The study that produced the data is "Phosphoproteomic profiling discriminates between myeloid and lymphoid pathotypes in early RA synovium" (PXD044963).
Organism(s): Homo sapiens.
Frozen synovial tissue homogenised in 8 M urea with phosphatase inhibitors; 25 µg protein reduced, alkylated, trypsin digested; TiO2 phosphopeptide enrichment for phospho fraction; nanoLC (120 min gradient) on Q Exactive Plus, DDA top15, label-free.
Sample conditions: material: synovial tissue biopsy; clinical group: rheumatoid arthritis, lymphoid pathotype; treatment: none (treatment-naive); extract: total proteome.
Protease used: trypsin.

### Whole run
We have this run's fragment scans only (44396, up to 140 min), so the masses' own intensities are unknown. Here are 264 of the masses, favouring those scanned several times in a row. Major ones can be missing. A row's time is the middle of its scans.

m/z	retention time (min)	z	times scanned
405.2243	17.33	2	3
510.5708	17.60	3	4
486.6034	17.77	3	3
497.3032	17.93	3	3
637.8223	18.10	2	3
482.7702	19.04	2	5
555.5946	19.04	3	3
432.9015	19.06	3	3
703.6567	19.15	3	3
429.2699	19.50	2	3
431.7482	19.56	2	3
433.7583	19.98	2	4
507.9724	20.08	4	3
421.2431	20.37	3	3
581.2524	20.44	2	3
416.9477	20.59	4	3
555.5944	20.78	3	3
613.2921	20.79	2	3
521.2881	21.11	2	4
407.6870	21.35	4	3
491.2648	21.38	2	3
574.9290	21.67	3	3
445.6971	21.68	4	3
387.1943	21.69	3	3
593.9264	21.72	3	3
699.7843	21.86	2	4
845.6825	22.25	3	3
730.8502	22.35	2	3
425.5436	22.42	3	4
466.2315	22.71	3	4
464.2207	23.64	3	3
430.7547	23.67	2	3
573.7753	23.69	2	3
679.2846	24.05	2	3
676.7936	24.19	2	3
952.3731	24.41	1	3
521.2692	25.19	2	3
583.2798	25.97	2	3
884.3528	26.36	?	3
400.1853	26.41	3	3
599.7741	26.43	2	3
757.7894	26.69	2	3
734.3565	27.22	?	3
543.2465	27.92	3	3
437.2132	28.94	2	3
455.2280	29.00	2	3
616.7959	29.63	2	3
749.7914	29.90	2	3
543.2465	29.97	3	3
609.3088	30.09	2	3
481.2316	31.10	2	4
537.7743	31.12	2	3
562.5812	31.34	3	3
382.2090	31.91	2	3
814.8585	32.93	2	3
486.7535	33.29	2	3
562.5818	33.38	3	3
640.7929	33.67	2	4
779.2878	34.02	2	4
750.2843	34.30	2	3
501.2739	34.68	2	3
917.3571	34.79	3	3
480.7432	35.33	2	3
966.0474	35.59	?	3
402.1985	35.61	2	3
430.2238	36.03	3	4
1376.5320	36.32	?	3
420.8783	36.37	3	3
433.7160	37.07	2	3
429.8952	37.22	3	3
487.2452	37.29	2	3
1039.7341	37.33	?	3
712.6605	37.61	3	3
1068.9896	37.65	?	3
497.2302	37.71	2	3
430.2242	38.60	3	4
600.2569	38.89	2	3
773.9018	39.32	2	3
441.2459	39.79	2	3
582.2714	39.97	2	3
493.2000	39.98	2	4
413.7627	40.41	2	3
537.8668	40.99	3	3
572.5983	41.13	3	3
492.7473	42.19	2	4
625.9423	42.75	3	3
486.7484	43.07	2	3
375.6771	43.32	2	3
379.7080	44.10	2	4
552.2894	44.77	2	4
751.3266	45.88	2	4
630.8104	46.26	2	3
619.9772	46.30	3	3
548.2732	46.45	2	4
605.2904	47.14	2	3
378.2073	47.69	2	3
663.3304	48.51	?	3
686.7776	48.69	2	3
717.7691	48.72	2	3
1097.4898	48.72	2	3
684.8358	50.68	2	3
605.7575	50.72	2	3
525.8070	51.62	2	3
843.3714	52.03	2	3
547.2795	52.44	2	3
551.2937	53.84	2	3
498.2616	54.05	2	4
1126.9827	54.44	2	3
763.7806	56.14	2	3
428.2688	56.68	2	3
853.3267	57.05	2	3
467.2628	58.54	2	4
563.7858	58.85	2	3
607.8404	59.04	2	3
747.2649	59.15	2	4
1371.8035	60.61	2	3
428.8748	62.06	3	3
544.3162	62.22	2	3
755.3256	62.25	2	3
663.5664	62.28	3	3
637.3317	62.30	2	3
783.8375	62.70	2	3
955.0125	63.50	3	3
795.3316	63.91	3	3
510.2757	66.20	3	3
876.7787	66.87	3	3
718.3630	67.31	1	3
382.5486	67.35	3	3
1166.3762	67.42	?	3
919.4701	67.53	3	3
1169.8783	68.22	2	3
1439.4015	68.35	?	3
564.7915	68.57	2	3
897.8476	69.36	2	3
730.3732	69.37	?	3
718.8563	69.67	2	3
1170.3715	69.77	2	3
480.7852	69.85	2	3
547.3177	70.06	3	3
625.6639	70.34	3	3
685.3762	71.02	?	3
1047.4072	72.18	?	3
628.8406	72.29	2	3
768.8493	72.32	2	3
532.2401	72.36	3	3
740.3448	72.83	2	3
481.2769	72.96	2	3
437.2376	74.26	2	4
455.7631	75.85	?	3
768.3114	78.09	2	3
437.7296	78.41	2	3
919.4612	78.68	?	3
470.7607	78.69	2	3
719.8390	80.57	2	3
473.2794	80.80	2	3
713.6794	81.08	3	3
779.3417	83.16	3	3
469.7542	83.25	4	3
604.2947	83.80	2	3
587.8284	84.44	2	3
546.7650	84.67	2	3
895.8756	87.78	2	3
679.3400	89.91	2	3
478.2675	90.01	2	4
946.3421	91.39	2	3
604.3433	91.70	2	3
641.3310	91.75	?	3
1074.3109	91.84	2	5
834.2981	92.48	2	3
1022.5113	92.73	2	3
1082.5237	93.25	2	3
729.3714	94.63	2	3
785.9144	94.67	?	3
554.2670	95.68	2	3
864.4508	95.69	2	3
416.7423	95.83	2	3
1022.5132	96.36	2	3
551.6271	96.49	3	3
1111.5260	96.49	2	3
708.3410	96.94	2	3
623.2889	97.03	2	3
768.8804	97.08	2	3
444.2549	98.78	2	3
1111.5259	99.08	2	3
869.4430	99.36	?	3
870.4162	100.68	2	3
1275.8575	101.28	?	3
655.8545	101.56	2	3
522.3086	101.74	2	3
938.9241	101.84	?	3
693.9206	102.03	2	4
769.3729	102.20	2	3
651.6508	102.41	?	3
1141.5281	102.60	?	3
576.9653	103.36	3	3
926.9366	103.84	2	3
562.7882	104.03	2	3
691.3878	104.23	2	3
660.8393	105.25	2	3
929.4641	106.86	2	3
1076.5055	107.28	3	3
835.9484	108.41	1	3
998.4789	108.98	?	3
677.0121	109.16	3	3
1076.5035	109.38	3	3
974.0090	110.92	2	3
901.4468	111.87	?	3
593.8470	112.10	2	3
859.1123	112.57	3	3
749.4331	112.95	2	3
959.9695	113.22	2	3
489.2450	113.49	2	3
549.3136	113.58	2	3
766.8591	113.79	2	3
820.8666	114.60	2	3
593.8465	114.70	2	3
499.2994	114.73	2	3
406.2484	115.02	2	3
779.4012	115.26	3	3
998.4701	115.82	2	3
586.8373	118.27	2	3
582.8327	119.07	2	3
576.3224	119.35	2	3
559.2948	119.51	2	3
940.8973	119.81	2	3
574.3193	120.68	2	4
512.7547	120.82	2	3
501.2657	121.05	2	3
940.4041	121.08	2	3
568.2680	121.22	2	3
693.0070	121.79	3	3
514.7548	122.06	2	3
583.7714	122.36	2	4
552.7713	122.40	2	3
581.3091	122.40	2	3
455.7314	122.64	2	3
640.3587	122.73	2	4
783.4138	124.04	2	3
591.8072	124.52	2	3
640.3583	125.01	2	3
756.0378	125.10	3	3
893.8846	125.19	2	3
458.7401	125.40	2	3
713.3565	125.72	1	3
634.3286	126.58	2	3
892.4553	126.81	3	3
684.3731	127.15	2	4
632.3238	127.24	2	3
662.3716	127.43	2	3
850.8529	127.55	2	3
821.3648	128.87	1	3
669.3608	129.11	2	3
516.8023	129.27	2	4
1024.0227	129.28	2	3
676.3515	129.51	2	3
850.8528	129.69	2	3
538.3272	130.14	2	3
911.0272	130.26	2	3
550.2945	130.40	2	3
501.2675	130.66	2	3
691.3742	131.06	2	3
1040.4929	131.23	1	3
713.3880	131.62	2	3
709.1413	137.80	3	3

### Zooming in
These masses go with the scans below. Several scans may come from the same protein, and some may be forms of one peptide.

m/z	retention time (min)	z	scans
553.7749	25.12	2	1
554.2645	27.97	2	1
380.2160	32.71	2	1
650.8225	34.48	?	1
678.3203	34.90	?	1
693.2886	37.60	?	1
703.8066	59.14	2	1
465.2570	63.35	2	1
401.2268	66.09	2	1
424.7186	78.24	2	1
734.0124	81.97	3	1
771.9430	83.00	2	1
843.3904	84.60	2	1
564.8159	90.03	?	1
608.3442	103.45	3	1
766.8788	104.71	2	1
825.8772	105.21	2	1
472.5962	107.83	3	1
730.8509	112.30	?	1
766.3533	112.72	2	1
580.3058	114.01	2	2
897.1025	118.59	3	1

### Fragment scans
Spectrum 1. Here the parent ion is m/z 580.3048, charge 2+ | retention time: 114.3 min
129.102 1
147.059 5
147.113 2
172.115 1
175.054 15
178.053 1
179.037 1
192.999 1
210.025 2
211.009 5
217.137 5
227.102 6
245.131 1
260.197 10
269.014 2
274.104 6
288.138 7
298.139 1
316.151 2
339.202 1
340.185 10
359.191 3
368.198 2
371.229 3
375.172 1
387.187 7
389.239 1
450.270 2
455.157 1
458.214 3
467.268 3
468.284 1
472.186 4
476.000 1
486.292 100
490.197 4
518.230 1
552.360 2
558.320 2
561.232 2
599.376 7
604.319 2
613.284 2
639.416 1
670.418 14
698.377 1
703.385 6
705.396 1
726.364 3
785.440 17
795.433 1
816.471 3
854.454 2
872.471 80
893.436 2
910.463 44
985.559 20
Assigned peaks: y1-H2O (129.102) | a1 (147.059) | y1 (147.113) | b1 (175.054) | int(PE) (227.102) | y2 (260.197) | int(SDA) (274.104) | b2 (288.138) | int(ISD-H2O) (298.139) | int(ISD) (316.151) | int(IPE) (340.185) | y3-H2O (371.229) | b3 (375.172) | int(ISDA) (387.187) | y3 (389.239) | y4-H2O (468.284) | b4-H2O (472.186) | y4 (486.292) | b4 (490.197) | b5 (561.232) | y5 (599.376) | y6 (670.418) | y7 (785.440) | y8-H2O (854.454) | y8 (872.471) | y9 (985.559)
Best candidate: [Carbamyl]-MISDAIPELK
Confidence: 0.90
Alternative assignments: nothing close

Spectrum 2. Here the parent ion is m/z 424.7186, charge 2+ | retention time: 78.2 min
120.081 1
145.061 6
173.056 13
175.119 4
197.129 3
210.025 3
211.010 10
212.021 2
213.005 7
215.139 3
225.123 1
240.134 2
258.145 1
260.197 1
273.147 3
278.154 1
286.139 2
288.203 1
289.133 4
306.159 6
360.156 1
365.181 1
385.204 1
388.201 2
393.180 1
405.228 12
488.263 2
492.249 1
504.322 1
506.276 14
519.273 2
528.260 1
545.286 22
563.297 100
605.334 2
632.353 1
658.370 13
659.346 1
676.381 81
Assigned peaks: a1 (145.061) | b1 (173.056) | y1 (175.119) | a2 (258.145) | y5-H2O++ (273.147) | b2 (286.139) | y2-NH3 (289.133) | y2 (306.159) | y3-NH3 (388.201) | y3 (405.228) | y4-H2O (488.263) | y4 (506.276) | y5-H2O (545.286) | y5 (563.297) | y6-H2O (658.370) | y6 (676.381)
Best candidate: [Carbamyl]-ELGTVMR
Confidence: 0.90
Alternative assignments: nothing close

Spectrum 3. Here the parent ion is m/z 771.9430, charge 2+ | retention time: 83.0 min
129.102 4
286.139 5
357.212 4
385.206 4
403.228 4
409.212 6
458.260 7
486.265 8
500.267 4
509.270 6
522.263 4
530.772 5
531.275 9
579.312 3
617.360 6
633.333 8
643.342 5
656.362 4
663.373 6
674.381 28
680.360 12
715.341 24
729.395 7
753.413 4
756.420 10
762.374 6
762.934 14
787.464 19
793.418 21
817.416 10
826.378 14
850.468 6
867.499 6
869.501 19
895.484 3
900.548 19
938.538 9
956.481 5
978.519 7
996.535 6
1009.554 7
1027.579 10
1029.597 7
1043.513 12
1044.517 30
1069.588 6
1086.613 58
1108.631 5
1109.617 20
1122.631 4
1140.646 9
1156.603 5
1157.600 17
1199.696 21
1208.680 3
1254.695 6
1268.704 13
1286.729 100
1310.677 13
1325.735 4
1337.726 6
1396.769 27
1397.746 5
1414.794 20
Assigned peaks: y1-H2O (129.102) | y4 (403.228) | y6 (617.360) | b6 (643.342) | y7-H2O (656.362) | b13++ (663.373) | y7 (674.381) | b7 (756.420) | parent-H2O++ (762.934) | y8 (787.464) | b8 (869.501) | y9 (900.548) | b10-H2O (1009.554) | b10 (1027.579) | y10 (1029.597) | y11-NH3 (1069.588) | y11 (1086.613) | b11 (1140.646) | y12 (1199.696) | b12 (1254.695) | y13-H2O (1268.704) | y13 (1286.729) | b13 (1325.735) | b14 (1396.769) | y14-NH3 (1397.746) | y14 (1414.794)
Best candidate: KQSLGELIGTLNAAK
Confidence: 0.99
Alternative assignments: nothing close
Further peaks fit a co-eluting peptide: LGDVISIQPC[Carbamidomethyl]PDVK/2 at m/z 770.91, with b3 (286.139) | b4 (385.206) | y4 (458.260) | y6 (715.341) | y8 (956.481) | y9 (1043.513) | y10 (1156.603)

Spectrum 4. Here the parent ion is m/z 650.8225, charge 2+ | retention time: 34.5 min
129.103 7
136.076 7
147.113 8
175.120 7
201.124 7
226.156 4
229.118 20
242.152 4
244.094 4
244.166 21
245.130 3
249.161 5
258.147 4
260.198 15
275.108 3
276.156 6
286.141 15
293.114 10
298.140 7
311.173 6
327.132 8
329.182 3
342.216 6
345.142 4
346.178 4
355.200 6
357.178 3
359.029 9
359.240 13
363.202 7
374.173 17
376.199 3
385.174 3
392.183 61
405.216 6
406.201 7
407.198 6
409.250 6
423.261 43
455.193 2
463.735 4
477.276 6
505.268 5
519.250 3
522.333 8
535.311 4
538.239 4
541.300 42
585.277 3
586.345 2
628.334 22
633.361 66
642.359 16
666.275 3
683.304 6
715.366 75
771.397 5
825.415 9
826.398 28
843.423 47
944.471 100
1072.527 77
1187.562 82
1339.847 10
Assigned peaks: y1-H2O (129.103) | y1 (147.113) | a2 (201.124) | y2-H2O (226.156) | b2 (229.118) | int(DGA) (244.094) | y2 (244.166) | a3 (258.147) | b3 (286.141) | int(PAE) (298.140) | a4 (329.182) | int(DGAT) (345.142) | y3-H2O (355.200) | b4 (357.178) | int(SPAE) (385.174) | y9-H2O++ (463.735) | y5 (541.300) | y12-H2O++ (585.277) | y6 (628.334) | y7 (715.366) | y8-H2O (825.415) | y8-NH3 (826.398) | y8 (843.423) | y9 (944.471) | y11 (1072.527) | y12 (1187.562)
Best candidate: IDGATQSSPAEPK
Confidence: 0.99
Alternative assignments: nothing close

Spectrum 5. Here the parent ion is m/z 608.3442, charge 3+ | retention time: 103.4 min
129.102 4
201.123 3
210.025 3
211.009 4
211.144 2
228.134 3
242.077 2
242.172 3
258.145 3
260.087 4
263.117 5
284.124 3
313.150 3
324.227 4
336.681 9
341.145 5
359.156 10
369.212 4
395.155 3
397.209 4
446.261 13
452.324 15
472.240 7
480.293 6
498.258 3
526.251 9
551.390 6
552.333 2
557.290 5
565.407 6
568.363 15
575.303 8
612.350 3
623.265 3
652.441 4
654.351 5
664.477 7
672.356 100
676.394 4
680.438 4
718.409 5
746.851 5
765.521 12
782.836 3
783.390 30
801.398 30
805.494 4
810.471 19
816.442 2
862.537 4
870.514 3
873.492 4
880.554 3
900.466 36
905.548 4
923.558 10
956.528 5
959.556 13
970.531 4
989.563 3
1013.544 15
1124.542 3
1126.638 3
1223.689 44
Assigned peaks: y1-H2O (129.102) | int(TV) (201.123) | int(PL) (211.144) | b2-H2O (242.077) | y2-H2O (258.145) | b2 (260.087) | int(PEG) (284.124) | int(PLL) (324.227) | y6++ (336.681) | b3-H2O (341.145) | b3 (359.156) | int(PEGL) (397.209) | y4 (446.261) | int(IKPL) (452.324) | b4 (472.240) | int(PEGLE) (526.251) | y5-H2O (557.290) | y5 (575.303) | y11++ (612.350) | y6-H2O (654.351) | y6 (672.356) | y12++ (676.394) | y7-H2O (783.390) | y7 (801.398) | b7 (810.471) | y8 (900.466) | b8-H2O (905.548) | b8 (923.558) | y9 (1013.544) | y10 (1126.638) | y11 (1223.689)
Best candidate: [Carbamyl]-DTVIKPLLVEPEGLEK
Confidence: 0.85
Alternative assignments: nothing close

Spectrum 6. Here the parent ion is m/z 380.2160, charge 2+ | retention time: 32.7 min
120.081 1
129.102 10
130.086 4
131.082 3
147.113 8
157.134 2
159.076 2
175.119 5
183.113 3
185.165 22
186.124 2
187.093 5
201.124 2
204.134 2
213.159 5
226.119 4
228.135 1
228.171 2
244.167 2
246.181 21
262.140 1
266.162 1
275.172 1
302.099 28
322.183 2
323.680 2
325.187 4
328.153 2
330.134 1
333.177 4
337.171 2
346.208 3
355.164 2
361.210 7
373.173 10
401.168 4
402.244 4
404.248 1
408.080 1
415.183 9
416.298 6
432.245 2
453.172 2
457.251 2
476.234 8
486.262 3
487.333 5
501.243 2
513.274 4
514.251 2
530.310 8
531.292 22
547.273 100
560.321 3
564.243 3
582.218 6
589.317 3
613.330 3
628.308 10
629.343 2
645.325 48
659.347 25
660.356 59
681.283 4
Assigned peaks: y1-H2O (129.102) | y1-NH3 (130.086) | y1 (147.113) | a2 (185.165) | b2 (213.159) | y2-H2O (228.171) | y2 (246.181) | int(ADN[Deamidated]) (302.099) | y3 (361.210) | int(ADN[Deamidated]V) (401.168) | int(IADN[Deamidated]) (415.183) | y4 (476.234) | b5 (514.251) | y5 (547.273) | y6 (660.356)
Best candidate: VIADN[Deamidated]VK
Confidence: 0.99
Alternative assignments: nothing close

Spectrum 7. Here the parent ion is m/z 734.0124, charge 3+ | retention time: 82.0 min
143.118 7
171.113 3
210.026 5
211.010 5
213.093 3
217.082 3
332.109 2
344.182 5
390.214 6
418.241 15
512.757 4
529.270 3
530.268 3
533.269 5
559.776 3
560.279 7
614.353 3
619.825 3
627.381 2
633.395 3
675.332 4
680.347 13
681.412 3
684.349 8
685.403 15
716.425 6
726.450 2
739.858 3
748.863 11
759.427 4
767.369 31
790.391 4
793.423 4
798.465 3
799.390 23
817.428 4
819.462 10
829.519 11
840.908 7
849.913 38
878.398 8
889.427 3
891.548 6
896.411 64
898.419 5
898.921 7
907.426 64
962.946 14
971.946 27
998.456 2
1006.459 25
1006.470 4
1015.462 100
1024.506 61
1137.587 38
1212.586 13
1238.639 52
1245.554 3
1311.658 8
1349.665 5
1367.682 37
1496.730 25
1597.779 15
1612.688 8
Assigned peaks: a2 (143.118) | b2 (171.113) | int(SE) (217.082) | int(SED) (332.109) | int(ETL) (344.182) | y4 (418.241) | y9++ (512.757) | y5 (533.269) | y11++ (619.825) | y12++ (684.349) | y13-H2O++ (739.858) | y13++ (748.863) | y7 (767.369) | y14-H2O++ (790.391) | y14++ (799.390) | y15-H2O++ (840.908) | y15++ (849.913) | y8-H2O (878.398) | y8 (896.411) | y16-H2O++ (898.419) | y16-NH3++ (898.921) | y16++ (907.426) | y17-H2O++ (962.946) | y17++ (971.946) | y18-H2O++ (1006.459) | y18++ (1015.462) | y9 (1024.506) | y10 (1137.587) | y11 (1238.639) | y12-H2O (1349.665) | y12 (1367.682) | y13 (1496.730) | y14 (1597.779)
Best candidate: GLSEDTTEETLKESFDGSVR
Confidence: 0.99
Alternative assignments: nothing close

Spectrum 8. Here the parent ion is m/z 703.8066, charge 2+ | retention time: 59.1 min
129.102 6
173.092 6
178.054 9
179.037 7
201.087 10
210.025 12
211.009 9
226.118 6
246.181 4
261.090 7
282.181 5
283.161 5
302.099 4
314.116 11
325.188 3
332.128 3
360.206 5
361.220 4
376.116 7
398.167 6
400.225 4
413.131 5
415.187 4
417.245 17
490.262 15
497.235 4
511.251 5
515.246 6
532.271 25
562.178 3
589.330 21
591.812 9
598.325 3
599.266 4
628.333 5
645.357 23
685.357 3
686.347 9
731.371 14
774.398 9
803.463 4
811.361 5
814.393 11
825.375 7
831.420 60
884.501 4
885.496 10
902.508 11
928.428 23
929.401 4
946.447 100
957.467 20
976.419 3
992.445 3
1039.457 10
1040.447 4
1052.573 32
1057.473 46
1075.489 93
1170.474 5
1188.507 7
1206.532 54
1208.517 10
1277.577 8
Assigned peaks: a2 (173.092) | b2 (201.087) | y2 (246.181) | int(ME) (261.090) | int(EDG) (302.099) | b3-H2O (314.116) | b3 (332.128) | int(MED) (376.116) | y4 (417.245) | y5-NH3 (515.246) | y5 (532.271) | y6-NH3 (628.333) | y6 (645.357) | y7 (774.398) | y8-NH3 (814.393) | y8 (831.420) | y9-H2O (928.428) | y9 (946.447) | y10-H2O (1057.473) | y10 (1075.489) | y11 (1206.532) | y12 (1277.577)
Best candidate: EAMEDGEIDGNKV
Confidence: 0.99
Alternative assignments: nothing close

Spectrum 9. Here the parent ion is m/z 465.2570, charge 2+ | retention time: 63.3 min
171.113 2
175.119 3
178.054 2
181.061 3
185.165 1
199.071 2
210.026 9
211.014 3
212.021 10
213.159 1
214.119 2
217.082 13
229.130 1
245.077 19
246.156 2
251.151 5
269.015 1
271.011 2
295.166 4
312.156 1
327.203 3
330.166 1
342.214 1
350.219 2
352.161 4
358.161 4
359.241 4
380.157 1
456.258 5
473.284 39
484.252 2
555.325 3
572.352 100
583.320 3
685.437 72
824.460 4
Assigned peaks: y1 (175.119) | int(IV-CO) (185.165) | int(IV) (213.159) | int(VN) (214.119) | a2 (217.082) | y2-NH3 (229.130) | b2 (245.077) | y2 (246.156) | int(IVN) (327.203) | a3 (330.166) | y3-NH3 (342.214) | b3 (358.161) | y3 (359.241) | y4 (473.284) | y5-NH3 (555.325) | y5 (572.352) | y6 (685.437)
Best candidate: DEIVNIAR
Confidence: 0.99
Alternative assignments: nothing close

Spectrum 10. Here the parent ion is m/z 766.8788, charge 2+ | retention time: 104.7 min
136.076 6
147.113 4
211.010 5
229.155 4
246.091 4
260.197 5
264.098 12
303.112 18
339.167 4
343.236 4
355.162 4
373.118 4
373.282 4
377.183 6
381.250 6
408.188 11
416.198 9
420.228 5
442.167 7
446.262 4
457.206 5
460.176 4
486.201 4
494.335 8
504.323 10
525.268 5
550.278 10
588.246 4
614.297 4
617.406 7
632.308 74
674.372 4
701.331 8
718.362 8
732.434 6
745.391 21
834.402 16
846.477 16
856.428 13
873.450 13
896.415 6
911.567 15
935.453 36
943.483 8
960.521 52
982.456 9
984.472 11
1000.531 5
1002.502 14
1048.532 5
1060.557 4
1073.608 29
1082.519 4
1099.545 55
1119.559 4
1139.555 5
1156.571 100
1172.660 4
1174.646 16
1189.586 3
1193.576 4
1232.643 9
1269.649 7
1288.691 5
Assigned peaks: Y immonium (136.076) | y1 (147.113) | y2 (260.197) | b2 (264.098) | int(PEQ) (355.162) | int(PDC[Carbamidomethyl]) (373.118) | b3 (377.183) | b4-H2O (416.198) | y3 (420.228) | int(LPDC[Carbamidomethyl]) (486.201) | y9++ (550.278) | y5-H2O (614.297) | y5 (632.308) | y6 (745.391) | y7-NH3 (856.428) | y7 (873.450) | y8 (1002.502) | y9-NH3 (1082.519) | y9 (1099.545) | y10 (1156.571) | y11 (1269.649)
Best candidate: [Carbamyl]-GYLGPEQLPDC[Carbamidomethyl]LK
Confidence: 0.85
Alternative assignments: nothing close

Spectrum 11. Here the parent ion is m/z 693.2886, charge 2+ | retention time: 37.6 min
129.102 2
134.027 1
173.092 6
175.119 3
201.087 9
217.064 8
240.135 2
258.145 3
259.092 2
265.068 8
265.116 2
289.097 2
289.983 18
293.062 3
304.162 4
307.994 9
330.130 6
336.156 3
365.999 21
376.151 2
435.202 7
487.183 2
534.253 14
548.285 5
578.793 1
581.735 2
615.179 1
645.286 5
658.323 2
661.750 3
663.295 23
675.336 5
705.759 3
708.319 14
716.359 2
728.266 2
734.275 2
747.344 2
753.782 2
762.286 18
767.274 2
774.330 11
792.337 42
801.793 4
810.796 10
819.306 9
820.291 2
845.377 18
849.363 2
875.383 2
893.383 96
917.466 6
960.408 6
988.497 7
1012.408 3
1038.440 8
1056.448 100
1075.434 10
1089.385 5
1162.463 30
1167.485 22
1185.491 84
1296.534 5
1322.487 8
Assigned peaks: a2 (173.092) | y1 (175.119) | b2 (201.087) | int(EE) (259.092) | int(YT) (265.116) | y2 (304.162) | b3 (330.130) | y4 (534.253) | y5-H2O (645.286) | y5 (663.295) | y6-H2O (774.330) | y6 (792.337) | y7-H2O (875.383) | y7 (893.383) | y8-H2O (1038.440) | y8 (1056.448) | y9-H2O (1167.485) | y9 (1185.491) | y10-H2O (1296.534)
Best candidate: AEEYTEETEER
Confidence: 0.99
Alternative assignments: nothing close

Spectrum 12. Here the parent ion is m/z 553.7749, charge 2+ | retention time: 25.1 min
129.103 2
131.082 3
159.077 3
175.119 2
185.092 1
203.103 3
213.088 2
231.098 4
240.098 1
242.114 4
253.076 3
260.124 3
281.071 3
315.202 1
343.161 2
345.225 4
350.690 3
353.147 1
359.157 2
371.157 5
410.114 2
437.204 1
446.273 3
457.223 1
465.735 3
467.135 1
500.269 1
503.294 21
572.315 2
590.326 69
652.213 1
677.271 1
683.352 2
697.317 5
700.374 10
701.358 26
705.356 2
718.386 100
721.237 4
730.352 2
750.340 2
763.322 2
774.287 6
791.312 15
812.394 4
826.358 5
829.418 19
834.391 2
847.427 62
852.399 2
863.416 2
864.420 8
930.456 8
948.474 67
Assigned peaks: a2 (131.082) | b2 (159.077) | y1 (175.119) | int(TE-CO) (203.103) | int(TE-H2O) (213.088) | int(TE) (231.098) | b3-H2O (242.114) | b3 (260.124) | y3 (345.225) | y7-H2O++ (350.690) | int(TEQ) (359.157) | b4-H2O (371.157) | y4 (446.273) | y9-H2O++ (465.735) | y5 (503.294) | y6-H2O (572.315) | y6 (590.326) | y7-H2O (700.374) | y7-NH3 (701.358) | y7 (718.386) | y8-H2O (829.418) | y8 (847.427) | y9-H2O (930.456) | y9 (948.474)
Best candidate: SATEQSGTGIR
Confidence: 0.99
Alternative assignments: nothing close

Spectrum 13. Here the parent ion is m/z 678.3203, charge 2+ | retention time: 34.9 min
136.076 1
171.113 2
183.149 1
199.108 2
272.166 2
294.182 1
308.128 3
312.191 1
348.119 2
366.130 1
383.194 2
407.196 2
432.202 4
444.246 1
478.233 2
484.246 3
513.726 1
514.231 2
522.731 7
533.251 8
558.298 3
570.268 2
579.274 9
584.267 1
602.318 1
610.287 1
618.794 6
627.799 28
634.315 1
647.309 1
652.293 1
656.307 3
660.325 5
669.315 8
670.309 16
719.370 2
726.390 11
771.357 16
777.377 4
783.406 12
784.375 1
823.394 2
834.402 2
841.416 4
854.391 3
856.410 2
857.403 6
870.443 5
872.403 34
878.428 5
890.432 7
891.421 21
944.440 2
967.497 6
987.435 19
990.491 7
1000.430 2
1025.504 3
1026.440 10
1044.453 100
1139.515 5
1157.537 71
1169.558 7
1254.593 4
Assigned peaks: a2 (171.113) | b2 (199.108) | b3-H2O (294.182) | b3 (312.191) | int(PLGD) (383.194) | y3 (432.202) | y9-H2O++ (513.726) | y9++ (522.731) | y4 (533.251) | y10-H2O++ (570.268) | y10++ (579.274) | y11-H2O++ (618.794) | y11++ (627.799) | y5-H2O (652.293) | parent-H2O++ (669.315) | y5 (670.309) | y6 (771.357) | b8 (823.394) | y7-H2O (854.391) | y7 (872.403) | y8 (987.435) | y9-H2O (1026.440) | y9 (1044.453) | y10 (1157.537) | y11 (1254.593)
Best candidate: TPLGDTTHTC[Carbamidomethyl]PR
Confidence: 0.99
Alternative assignments: nothing close

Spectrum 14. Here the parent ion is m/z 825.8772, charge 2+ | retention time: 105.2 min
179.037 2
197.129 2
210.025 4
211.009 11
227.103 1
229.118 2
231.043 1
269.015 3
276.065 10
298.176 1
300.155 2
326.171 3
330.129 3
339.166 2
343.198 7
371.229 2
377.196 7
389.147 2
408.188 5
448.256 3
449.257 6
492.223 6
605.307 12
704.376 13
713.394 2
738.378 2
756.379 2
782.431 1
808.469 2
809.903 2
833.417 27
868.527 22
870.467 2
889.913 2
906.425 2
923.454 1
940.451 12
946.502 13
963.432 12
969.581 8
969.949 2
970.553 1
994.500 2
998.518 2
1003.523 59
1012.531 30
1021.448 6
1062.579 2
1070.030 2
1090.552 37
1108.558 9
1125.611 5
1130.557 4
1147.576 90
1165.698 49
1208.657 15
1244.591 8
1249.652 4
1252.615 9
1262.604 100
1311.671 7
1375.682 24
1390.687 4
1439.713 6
Assigned peaks: int(N[Deamidated]L) (229.118) | b2 (276.065) | int(GLE) (300.155) | y3 (377.196) | b3 (389.147) | y4 (492.223) | y5 (605.307) | y6 (704.376) | y7 (833.417) | y8 (946.502) | y9 (1003.523) | y10 (1090.552) | y11-NH3 (1130.557) | y11 (1147.576) | y12-H2O (1244.591) | y12 (1262.604) | y13 (1375.682)
Best candidate: C[Carbamidomethyl]N[Deamidated]LDGSGLEVIDAMR
Confidence: 0.99
Alternative assignments: nothing close

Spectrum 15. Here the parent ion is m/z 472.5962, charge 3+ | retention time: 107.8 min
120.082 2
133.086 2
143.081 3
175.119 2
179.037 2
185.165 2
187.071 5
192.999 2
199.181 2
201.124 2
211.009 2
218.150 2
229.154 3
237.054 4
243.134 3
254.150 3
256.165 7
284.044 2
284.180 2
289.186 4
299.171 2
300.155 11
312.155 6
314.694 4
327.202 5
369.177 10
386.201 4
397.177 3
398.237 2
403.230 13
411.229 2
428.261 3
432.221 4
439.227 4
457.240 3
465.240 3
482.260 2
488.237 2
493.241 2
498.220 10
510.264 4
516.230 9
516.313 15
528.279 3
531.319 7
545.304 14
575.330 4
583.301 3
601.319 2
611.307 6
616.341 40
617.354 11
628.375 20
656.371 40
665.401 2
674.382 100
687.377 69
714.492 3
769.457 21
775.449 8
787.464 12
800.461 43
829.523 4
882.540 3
Against scan 3, this peptide measures about 127.10 Da lighter. The peaks in common include that scan's y4, y6, y7 and y8. Shifted by that mass: scan 3's b6 to 516.230 (b5 here).
Assigned peaks: int(AA) (143.081) | int(GE) (187.071) | y2-NH3 (201.124) | y2 (218.150) | int(EL) (243.134) | y3 (289.186) | int(LNA) (299.171) | int(LGE) (300.155) | b3-H2O (312.155) | b4-H2O (369.177) | y4-NH3 (386.201) | y4 (403.230) | a5 (488.237) | b5-H2O (498.220) | b5 (516.230) | y5 (516.313) | b6-H2O (611.307) | y6 (617.354) | y7-H2O (656.371) | y7 (674.382) | y8-H2O (769.457) | y8 (787.464) | y9-H2O (882.540)
Best candidate: Q[Deamidated]SLGELIGTLNAAK
Confidence: 0.98
Alternative assignments: nothing close

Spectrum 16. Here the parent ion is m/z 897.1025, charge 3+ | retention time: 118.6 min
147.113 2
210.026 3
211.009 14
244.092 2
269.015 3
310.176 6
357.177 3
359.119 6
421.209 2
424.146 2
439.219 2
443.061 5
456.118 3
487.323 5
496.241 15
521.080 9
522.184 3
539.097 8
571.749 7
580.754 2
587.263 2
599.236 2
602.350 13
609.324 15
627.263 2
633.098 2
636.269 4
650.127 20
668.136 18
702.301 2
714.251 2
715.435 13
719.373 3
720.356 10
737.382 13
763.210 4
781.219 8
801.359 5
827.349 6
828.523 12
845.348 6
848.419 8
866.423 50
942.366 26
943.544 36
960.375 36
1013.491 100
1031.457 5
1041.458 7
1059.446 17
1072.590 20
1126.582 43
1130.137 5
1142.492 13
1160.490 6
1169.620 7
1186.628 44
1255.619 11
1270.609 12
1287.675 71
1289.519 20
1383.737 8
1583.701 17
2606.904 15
Assigned peaks: y1 (147.113) | int(NE) (244.092) | int(LDQ) (357.177) | int(NED) (359.119) | y4 (487.323) | b10-H2O++ (571.749) | b10++ (580.754) | b5-H2O (599.236) | y5 (602.350) | b11-H2O++ (636.269) | b6-H2O (714.251) | y6 (715.435) | b7-H2O (827.349) | y7 (828.523) | b7 (845.348) | b8-H2O (942.366) | y8 (943.544) | b8 (960.375) | a9 (1031.457) | b9 (1059.446) | y9 (1072.590) | b10-H2O (1142.492) | b10 (1160.490) | y10 (1186.628) | y11 (1287.675) | y12-NH3 (1383.737)
Best candidate: Q[Deamidated]EDKDDLDVTELTNEDLLDQLVK
Confidence: 0.98
Alternative assignments: nothing close

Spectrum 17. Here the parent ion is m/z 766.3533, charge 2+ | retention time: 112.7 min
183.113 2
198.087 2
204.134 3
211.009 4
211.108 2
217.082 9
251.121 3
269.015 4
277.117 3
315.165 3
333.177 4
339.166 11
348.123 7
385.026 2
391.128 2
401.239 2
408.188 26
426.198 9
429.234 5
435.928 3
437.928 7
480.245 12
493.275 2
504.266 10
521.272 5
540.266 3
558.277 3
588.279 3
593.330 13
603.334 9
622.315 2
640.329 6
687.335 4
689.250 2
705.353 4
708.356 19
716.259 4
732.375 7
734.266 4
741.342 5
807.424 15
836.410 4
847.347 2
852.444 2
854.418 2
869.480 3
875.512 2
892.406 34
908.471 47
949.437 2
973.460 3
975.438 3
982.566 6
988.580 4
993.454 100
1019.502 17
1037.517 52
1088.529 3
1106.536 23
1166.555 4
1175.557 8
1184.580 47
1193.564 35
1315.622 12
Assigned peaks: y2 (204.134) | b2 (217.082) | y3-H2O (315.165) | y3 (333.177) | b3 (348.123) | int(TVDL) (429.234) | y4 (480.245) | y5 (593.330) | y6 (708.356) | y7 (807.424) | y8 (908.471) | y9-H2O (1019.502) | y9 (1037.517) | y10 (1184.580) | y11 (1315.622)
Best candidate: TDMFQ[Deamidated]TVDLFEGK
Confidence: 0.99
Alternative assignments: nothing close

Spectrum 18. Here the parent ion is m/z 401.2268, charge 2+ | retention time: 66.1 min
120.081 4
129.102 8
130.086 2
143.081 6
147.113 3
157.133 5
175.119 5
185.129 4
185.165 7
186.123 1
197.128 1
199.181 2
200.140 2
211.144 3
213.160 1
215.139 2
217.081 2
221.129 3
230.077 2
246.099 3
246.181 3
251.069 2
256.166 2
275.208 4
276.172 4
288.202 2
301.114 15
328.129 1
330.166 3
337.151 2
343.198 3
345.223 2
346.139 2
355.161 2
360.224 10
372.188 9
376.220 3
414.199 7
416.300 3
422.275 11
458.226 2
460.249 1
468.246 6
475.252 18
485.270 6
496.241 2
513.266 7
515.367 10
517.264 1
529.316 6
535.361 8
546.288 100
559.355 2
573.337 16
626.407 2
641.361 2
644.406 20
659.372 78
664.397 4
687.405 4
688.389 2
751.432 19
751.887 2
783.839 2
Assigned peaks: y1-H2O (129.102) | y1-NH3 (130.086) | b1 (143.081) | y1 (147.113) | int(IA-CO) (157.133) | int(IA) (185.129) | int(DN) (230.077) | y2 (246.181) | b2 (256.166) | int(ADN) (301.114) | y3-NH3 (343.198) | y3 (360.224) | int(IADN) (414.199) | y4-NH3 (458.226) | y4 (475.252) | y5 (546.288) | y6-H2O (641.361) | y6 (659.372)
Best candidate: [Carbamyl]-VIADNVK
Confidence: 0.85
Alternative assignments: nothing close

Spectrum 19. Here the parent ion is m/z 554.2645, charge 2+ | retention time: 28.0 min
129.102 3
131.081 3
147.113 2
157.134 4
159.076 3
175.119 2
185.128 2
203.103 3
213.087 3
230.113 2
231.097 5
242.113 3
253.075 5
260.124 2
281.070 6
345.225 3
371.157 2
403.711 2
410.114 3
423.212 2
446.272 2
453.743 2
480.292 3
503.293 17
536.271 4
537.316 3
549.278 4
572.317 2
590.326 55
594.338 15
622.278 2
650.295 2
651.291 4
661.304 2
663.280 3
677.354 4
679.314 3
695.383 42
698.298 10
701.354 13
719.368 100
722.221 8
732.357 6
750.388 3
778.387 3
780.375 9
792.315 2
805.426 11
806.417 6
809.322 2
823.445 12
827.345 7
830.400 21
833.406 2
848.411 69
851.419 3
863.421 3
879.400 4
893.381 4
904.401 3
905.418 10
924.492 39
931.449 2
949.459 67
Against scan 12, this peptide measures about 0.98 Da heavier. Recurring here: scan 12's b2, b3, y1, y3, y4, y5 and y6. Moved by the same mass: scan 12's y7 to 719.368, y8 to 848.411, y9 to 949.459.
Assigned peaks: a2 (131.081) | b2 (159.076) | y1 (175.119) | int(TE-CO) (203.103) | int(TE-H2O) (213.087) | int(TE) (231.097) | b3-H2O (242.113) | b3 (260.124) | y3 (345.225) | b4-H2O (371.157) | y4 (446.272) | y5 (503.293) | y6-H2O (572.317) | y6 (590.326) | y7-H2O (701.354) | y7 (719.368) | y8-H2O (830.400) | y8 (848.411) | y9-H2O (931.449) | y9 (949.459)
Best candidate: SATEQ[Deamidated]SGTGIR
Confidence: 0.99
Alternative assignments: nothing close

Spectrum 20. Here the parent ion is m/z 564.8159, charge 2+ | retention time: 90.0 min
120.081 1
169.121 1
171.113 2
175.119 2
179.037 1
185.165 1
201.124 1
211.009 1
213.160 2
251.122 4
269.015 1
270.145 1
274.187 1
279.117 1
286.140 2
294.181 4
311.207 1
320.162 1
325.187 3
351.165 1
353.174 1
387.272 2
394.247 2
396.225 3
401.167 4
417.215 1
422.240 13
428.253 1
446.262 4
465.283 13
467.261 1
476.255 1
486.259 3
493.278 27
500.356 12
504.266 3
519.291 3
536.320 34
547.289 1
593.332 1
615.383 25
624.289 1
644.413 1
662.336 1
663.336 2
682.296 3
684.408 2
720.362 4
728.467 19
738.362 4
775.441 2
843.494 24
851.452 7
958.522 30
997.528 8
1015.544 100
Assigned peaks: b2 (171.113) | y1 (175.119) | int(IV-CO) (185.165) | int(IV) (213.160) | y2 (274.187) | b3 (286.140) | y3 (387.272) | b4 (401.167) | y4 (500.356) | y5 (615.383) | y6 (728.467) | y7 (843.494) | y8 (958.522) | y9-H2O (997.528) | y9 (1015.544)
Best candidate: LGDDIDLIVR
Confidence: 0.99
Alternative assignments: nothing close

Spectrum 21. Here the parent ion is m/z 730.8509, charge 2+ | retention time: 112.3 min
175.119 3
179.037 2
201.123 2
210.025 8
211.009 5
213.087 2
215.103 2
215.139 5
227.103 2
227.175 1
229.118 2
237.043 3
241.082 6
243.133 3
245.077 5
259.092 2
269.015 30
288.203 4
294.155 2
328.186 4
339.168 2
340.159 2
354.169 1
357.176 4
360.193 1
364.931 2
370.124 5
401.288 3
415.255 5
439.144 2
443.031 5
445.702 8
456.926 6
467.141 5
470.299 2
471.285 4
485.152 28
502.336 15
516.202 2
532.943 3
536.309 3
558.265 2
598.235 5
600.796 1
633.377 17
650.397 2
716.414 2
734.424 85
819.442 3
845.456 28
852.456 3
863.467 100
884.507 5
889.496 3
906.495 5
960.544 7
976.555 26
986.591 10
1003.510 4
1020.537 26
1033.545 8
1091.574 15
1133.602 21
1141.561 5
Assigned peaks: y1 (175.119) | int(DL-CO) (201.123) | a2 (213.087) | int(TI) (215.139) | int(IL) (227.175) | int(DL) (229.118) | b2 (241.082) | int(LE) (243.133) | int(ED) (245.077) | int(EE) (259.092) | y2 (288.203) | b3 (370.124) | y3 (401.288) | b4-H2O (467.141) | b4 (485.152) | y4 (502.336) | b5 (598.235) | y5 (633.377) | y6-H2O (716.414) | y6 (734.424) | y7-H2O (845.456) | y7 (863.467) | y8 (976.555) | y9 (1091.574)
Best candidate: [Gln->pyro-Glu]-QEEDLETMTILR
Confidence: 0.99
Alternative assignments: nothing close

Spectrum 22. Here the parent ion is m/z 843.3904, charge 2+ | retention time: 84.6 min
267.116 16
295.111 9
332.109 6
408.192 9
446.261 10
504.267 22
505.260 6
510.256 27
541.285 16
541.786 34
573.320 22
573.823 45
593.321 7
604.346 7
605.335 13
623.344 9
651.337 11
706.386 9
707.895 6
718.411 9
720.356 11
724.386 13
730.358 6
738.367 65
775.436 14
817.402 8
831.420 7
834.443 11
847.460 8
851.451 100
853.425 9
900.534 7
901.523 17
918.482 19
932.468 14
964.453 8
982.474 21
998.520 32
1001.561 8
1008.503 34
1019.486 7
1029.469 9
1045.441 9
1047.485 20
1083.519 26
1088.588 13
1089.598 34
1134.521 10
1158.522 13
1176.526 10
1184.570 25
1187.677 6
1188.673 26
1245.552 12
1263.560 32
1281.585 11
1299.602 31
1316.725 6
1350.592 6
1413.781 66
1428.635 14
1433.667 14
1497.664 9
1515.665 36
Compared with scan 7, the neutral mass is about 514.25 Da lighter. Shifted by that mass: that scan's y9 to 510.256 (y4 here), y10 to 623.344 (y5 here), y11 to 724.386 (y6 here), y12 to 853.425 (y7 here), y13 to 982.474 (y8 here).
Assigned peaks: int(SED) (332.109) | y4 (510.256) | y5-H2O (605.335) | y5 (623.344) | y6 (724.386) | y7 (853.425) | y8-H2O (964.453) | y8 (982.474) | b10-H2O (1045.441) | y9 (1083.519) | b11-H2O (1158.522) | b11 (1176.526) | y10 (1184.570) | y11-H2O (1281.585) | y11 (1299.602) | y12 (1428.635) | b13 (1433.667) | y13-H2O (1497.664) | y13 (1515.665)
Best candidate: GLSEDTTEETLKESF
Confidence: 0.99
Alternative assignments: nothing close

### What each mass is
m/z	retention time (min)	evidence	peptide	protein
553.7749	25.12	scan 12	SATEQSGTGIR	AIFM1
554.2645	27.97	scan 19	SATEQ[Deamidated]SGTGIR	AIFM1
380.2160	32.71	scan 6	VIADN[Deamidated]VK	TPI1
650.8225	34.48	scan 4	IDGATQSSPAEPK	LRRFIP1
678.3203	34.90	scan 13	TPLGDTTHTC[Carbamidomethyl]PR	IGHG3
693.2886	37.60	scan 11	AEEYTEETEER	THRAP3
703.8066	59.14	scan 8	EAMEDGEIDGNKV	NCL
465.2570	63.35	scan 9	DEIVNIAR	RPL12
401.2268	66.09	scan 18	[Carbamyl]-VIADNVK	TPI1
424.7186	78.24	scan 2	[Carbamyl]-ELGTVMR	CALM1 (or a close relative)
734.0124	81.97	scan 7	GLSEDTTEETLKESFDGSVR	NCL
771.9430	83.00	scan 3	KQSLGELIGTLNAAK	TPI1
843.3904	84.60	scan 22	GLSEDTTEETLKESF	NCL
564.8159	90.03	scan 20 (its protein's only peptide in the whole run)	LGDDIDLIVR	EIF3D (rests on one peptide)
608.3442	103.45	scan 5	[Carbamyl]-DTVIKPLLVEPEGLEK	A2M
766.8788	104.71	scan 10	[Carbamyl]-GYLGPEQLPDC[Carbamidomethyl]LK	MDH2
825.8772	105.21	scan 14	C[Carbamidomethyl]N[Deamidated]LDGSGLEVIDAMR	LRP1
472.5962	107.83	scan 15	Q[Deamidated]SLGELIGTLNAAK	TPI1
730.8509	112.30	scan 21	[Gln->pyro-Glu]-QEEDLETMTILR	OPTN
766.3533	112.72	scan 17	TDMFQ[Deamidated]TVDLFEGK	TAGLN
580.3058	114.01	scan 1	[Carbamyl]-MISDAIPELK	MDH2
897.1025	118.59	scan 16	Q[Deamidated]EDKDDLDVTELTNEDLLDQLVK	TMPO

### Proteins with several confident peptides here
- Scans 1 and 10: 2 peptides of Malate dehydrogenase, mitochondrial (MDH2, P40926). These scans cover residues 79-91 and 315-324 of its 338 residues.
- Scans 3, 6, 15 and 18: 3 peptides of Triosephosphate isomerase (TPI1, P60174). These scans cover residues 19-33 and 150-156 of its 249 residues.
- Scans 7, 8 and 22: 3 peptides of Nucleolin (NCL, P19338). These scans cover residues 578-597 and 628-640 of its 710 residues.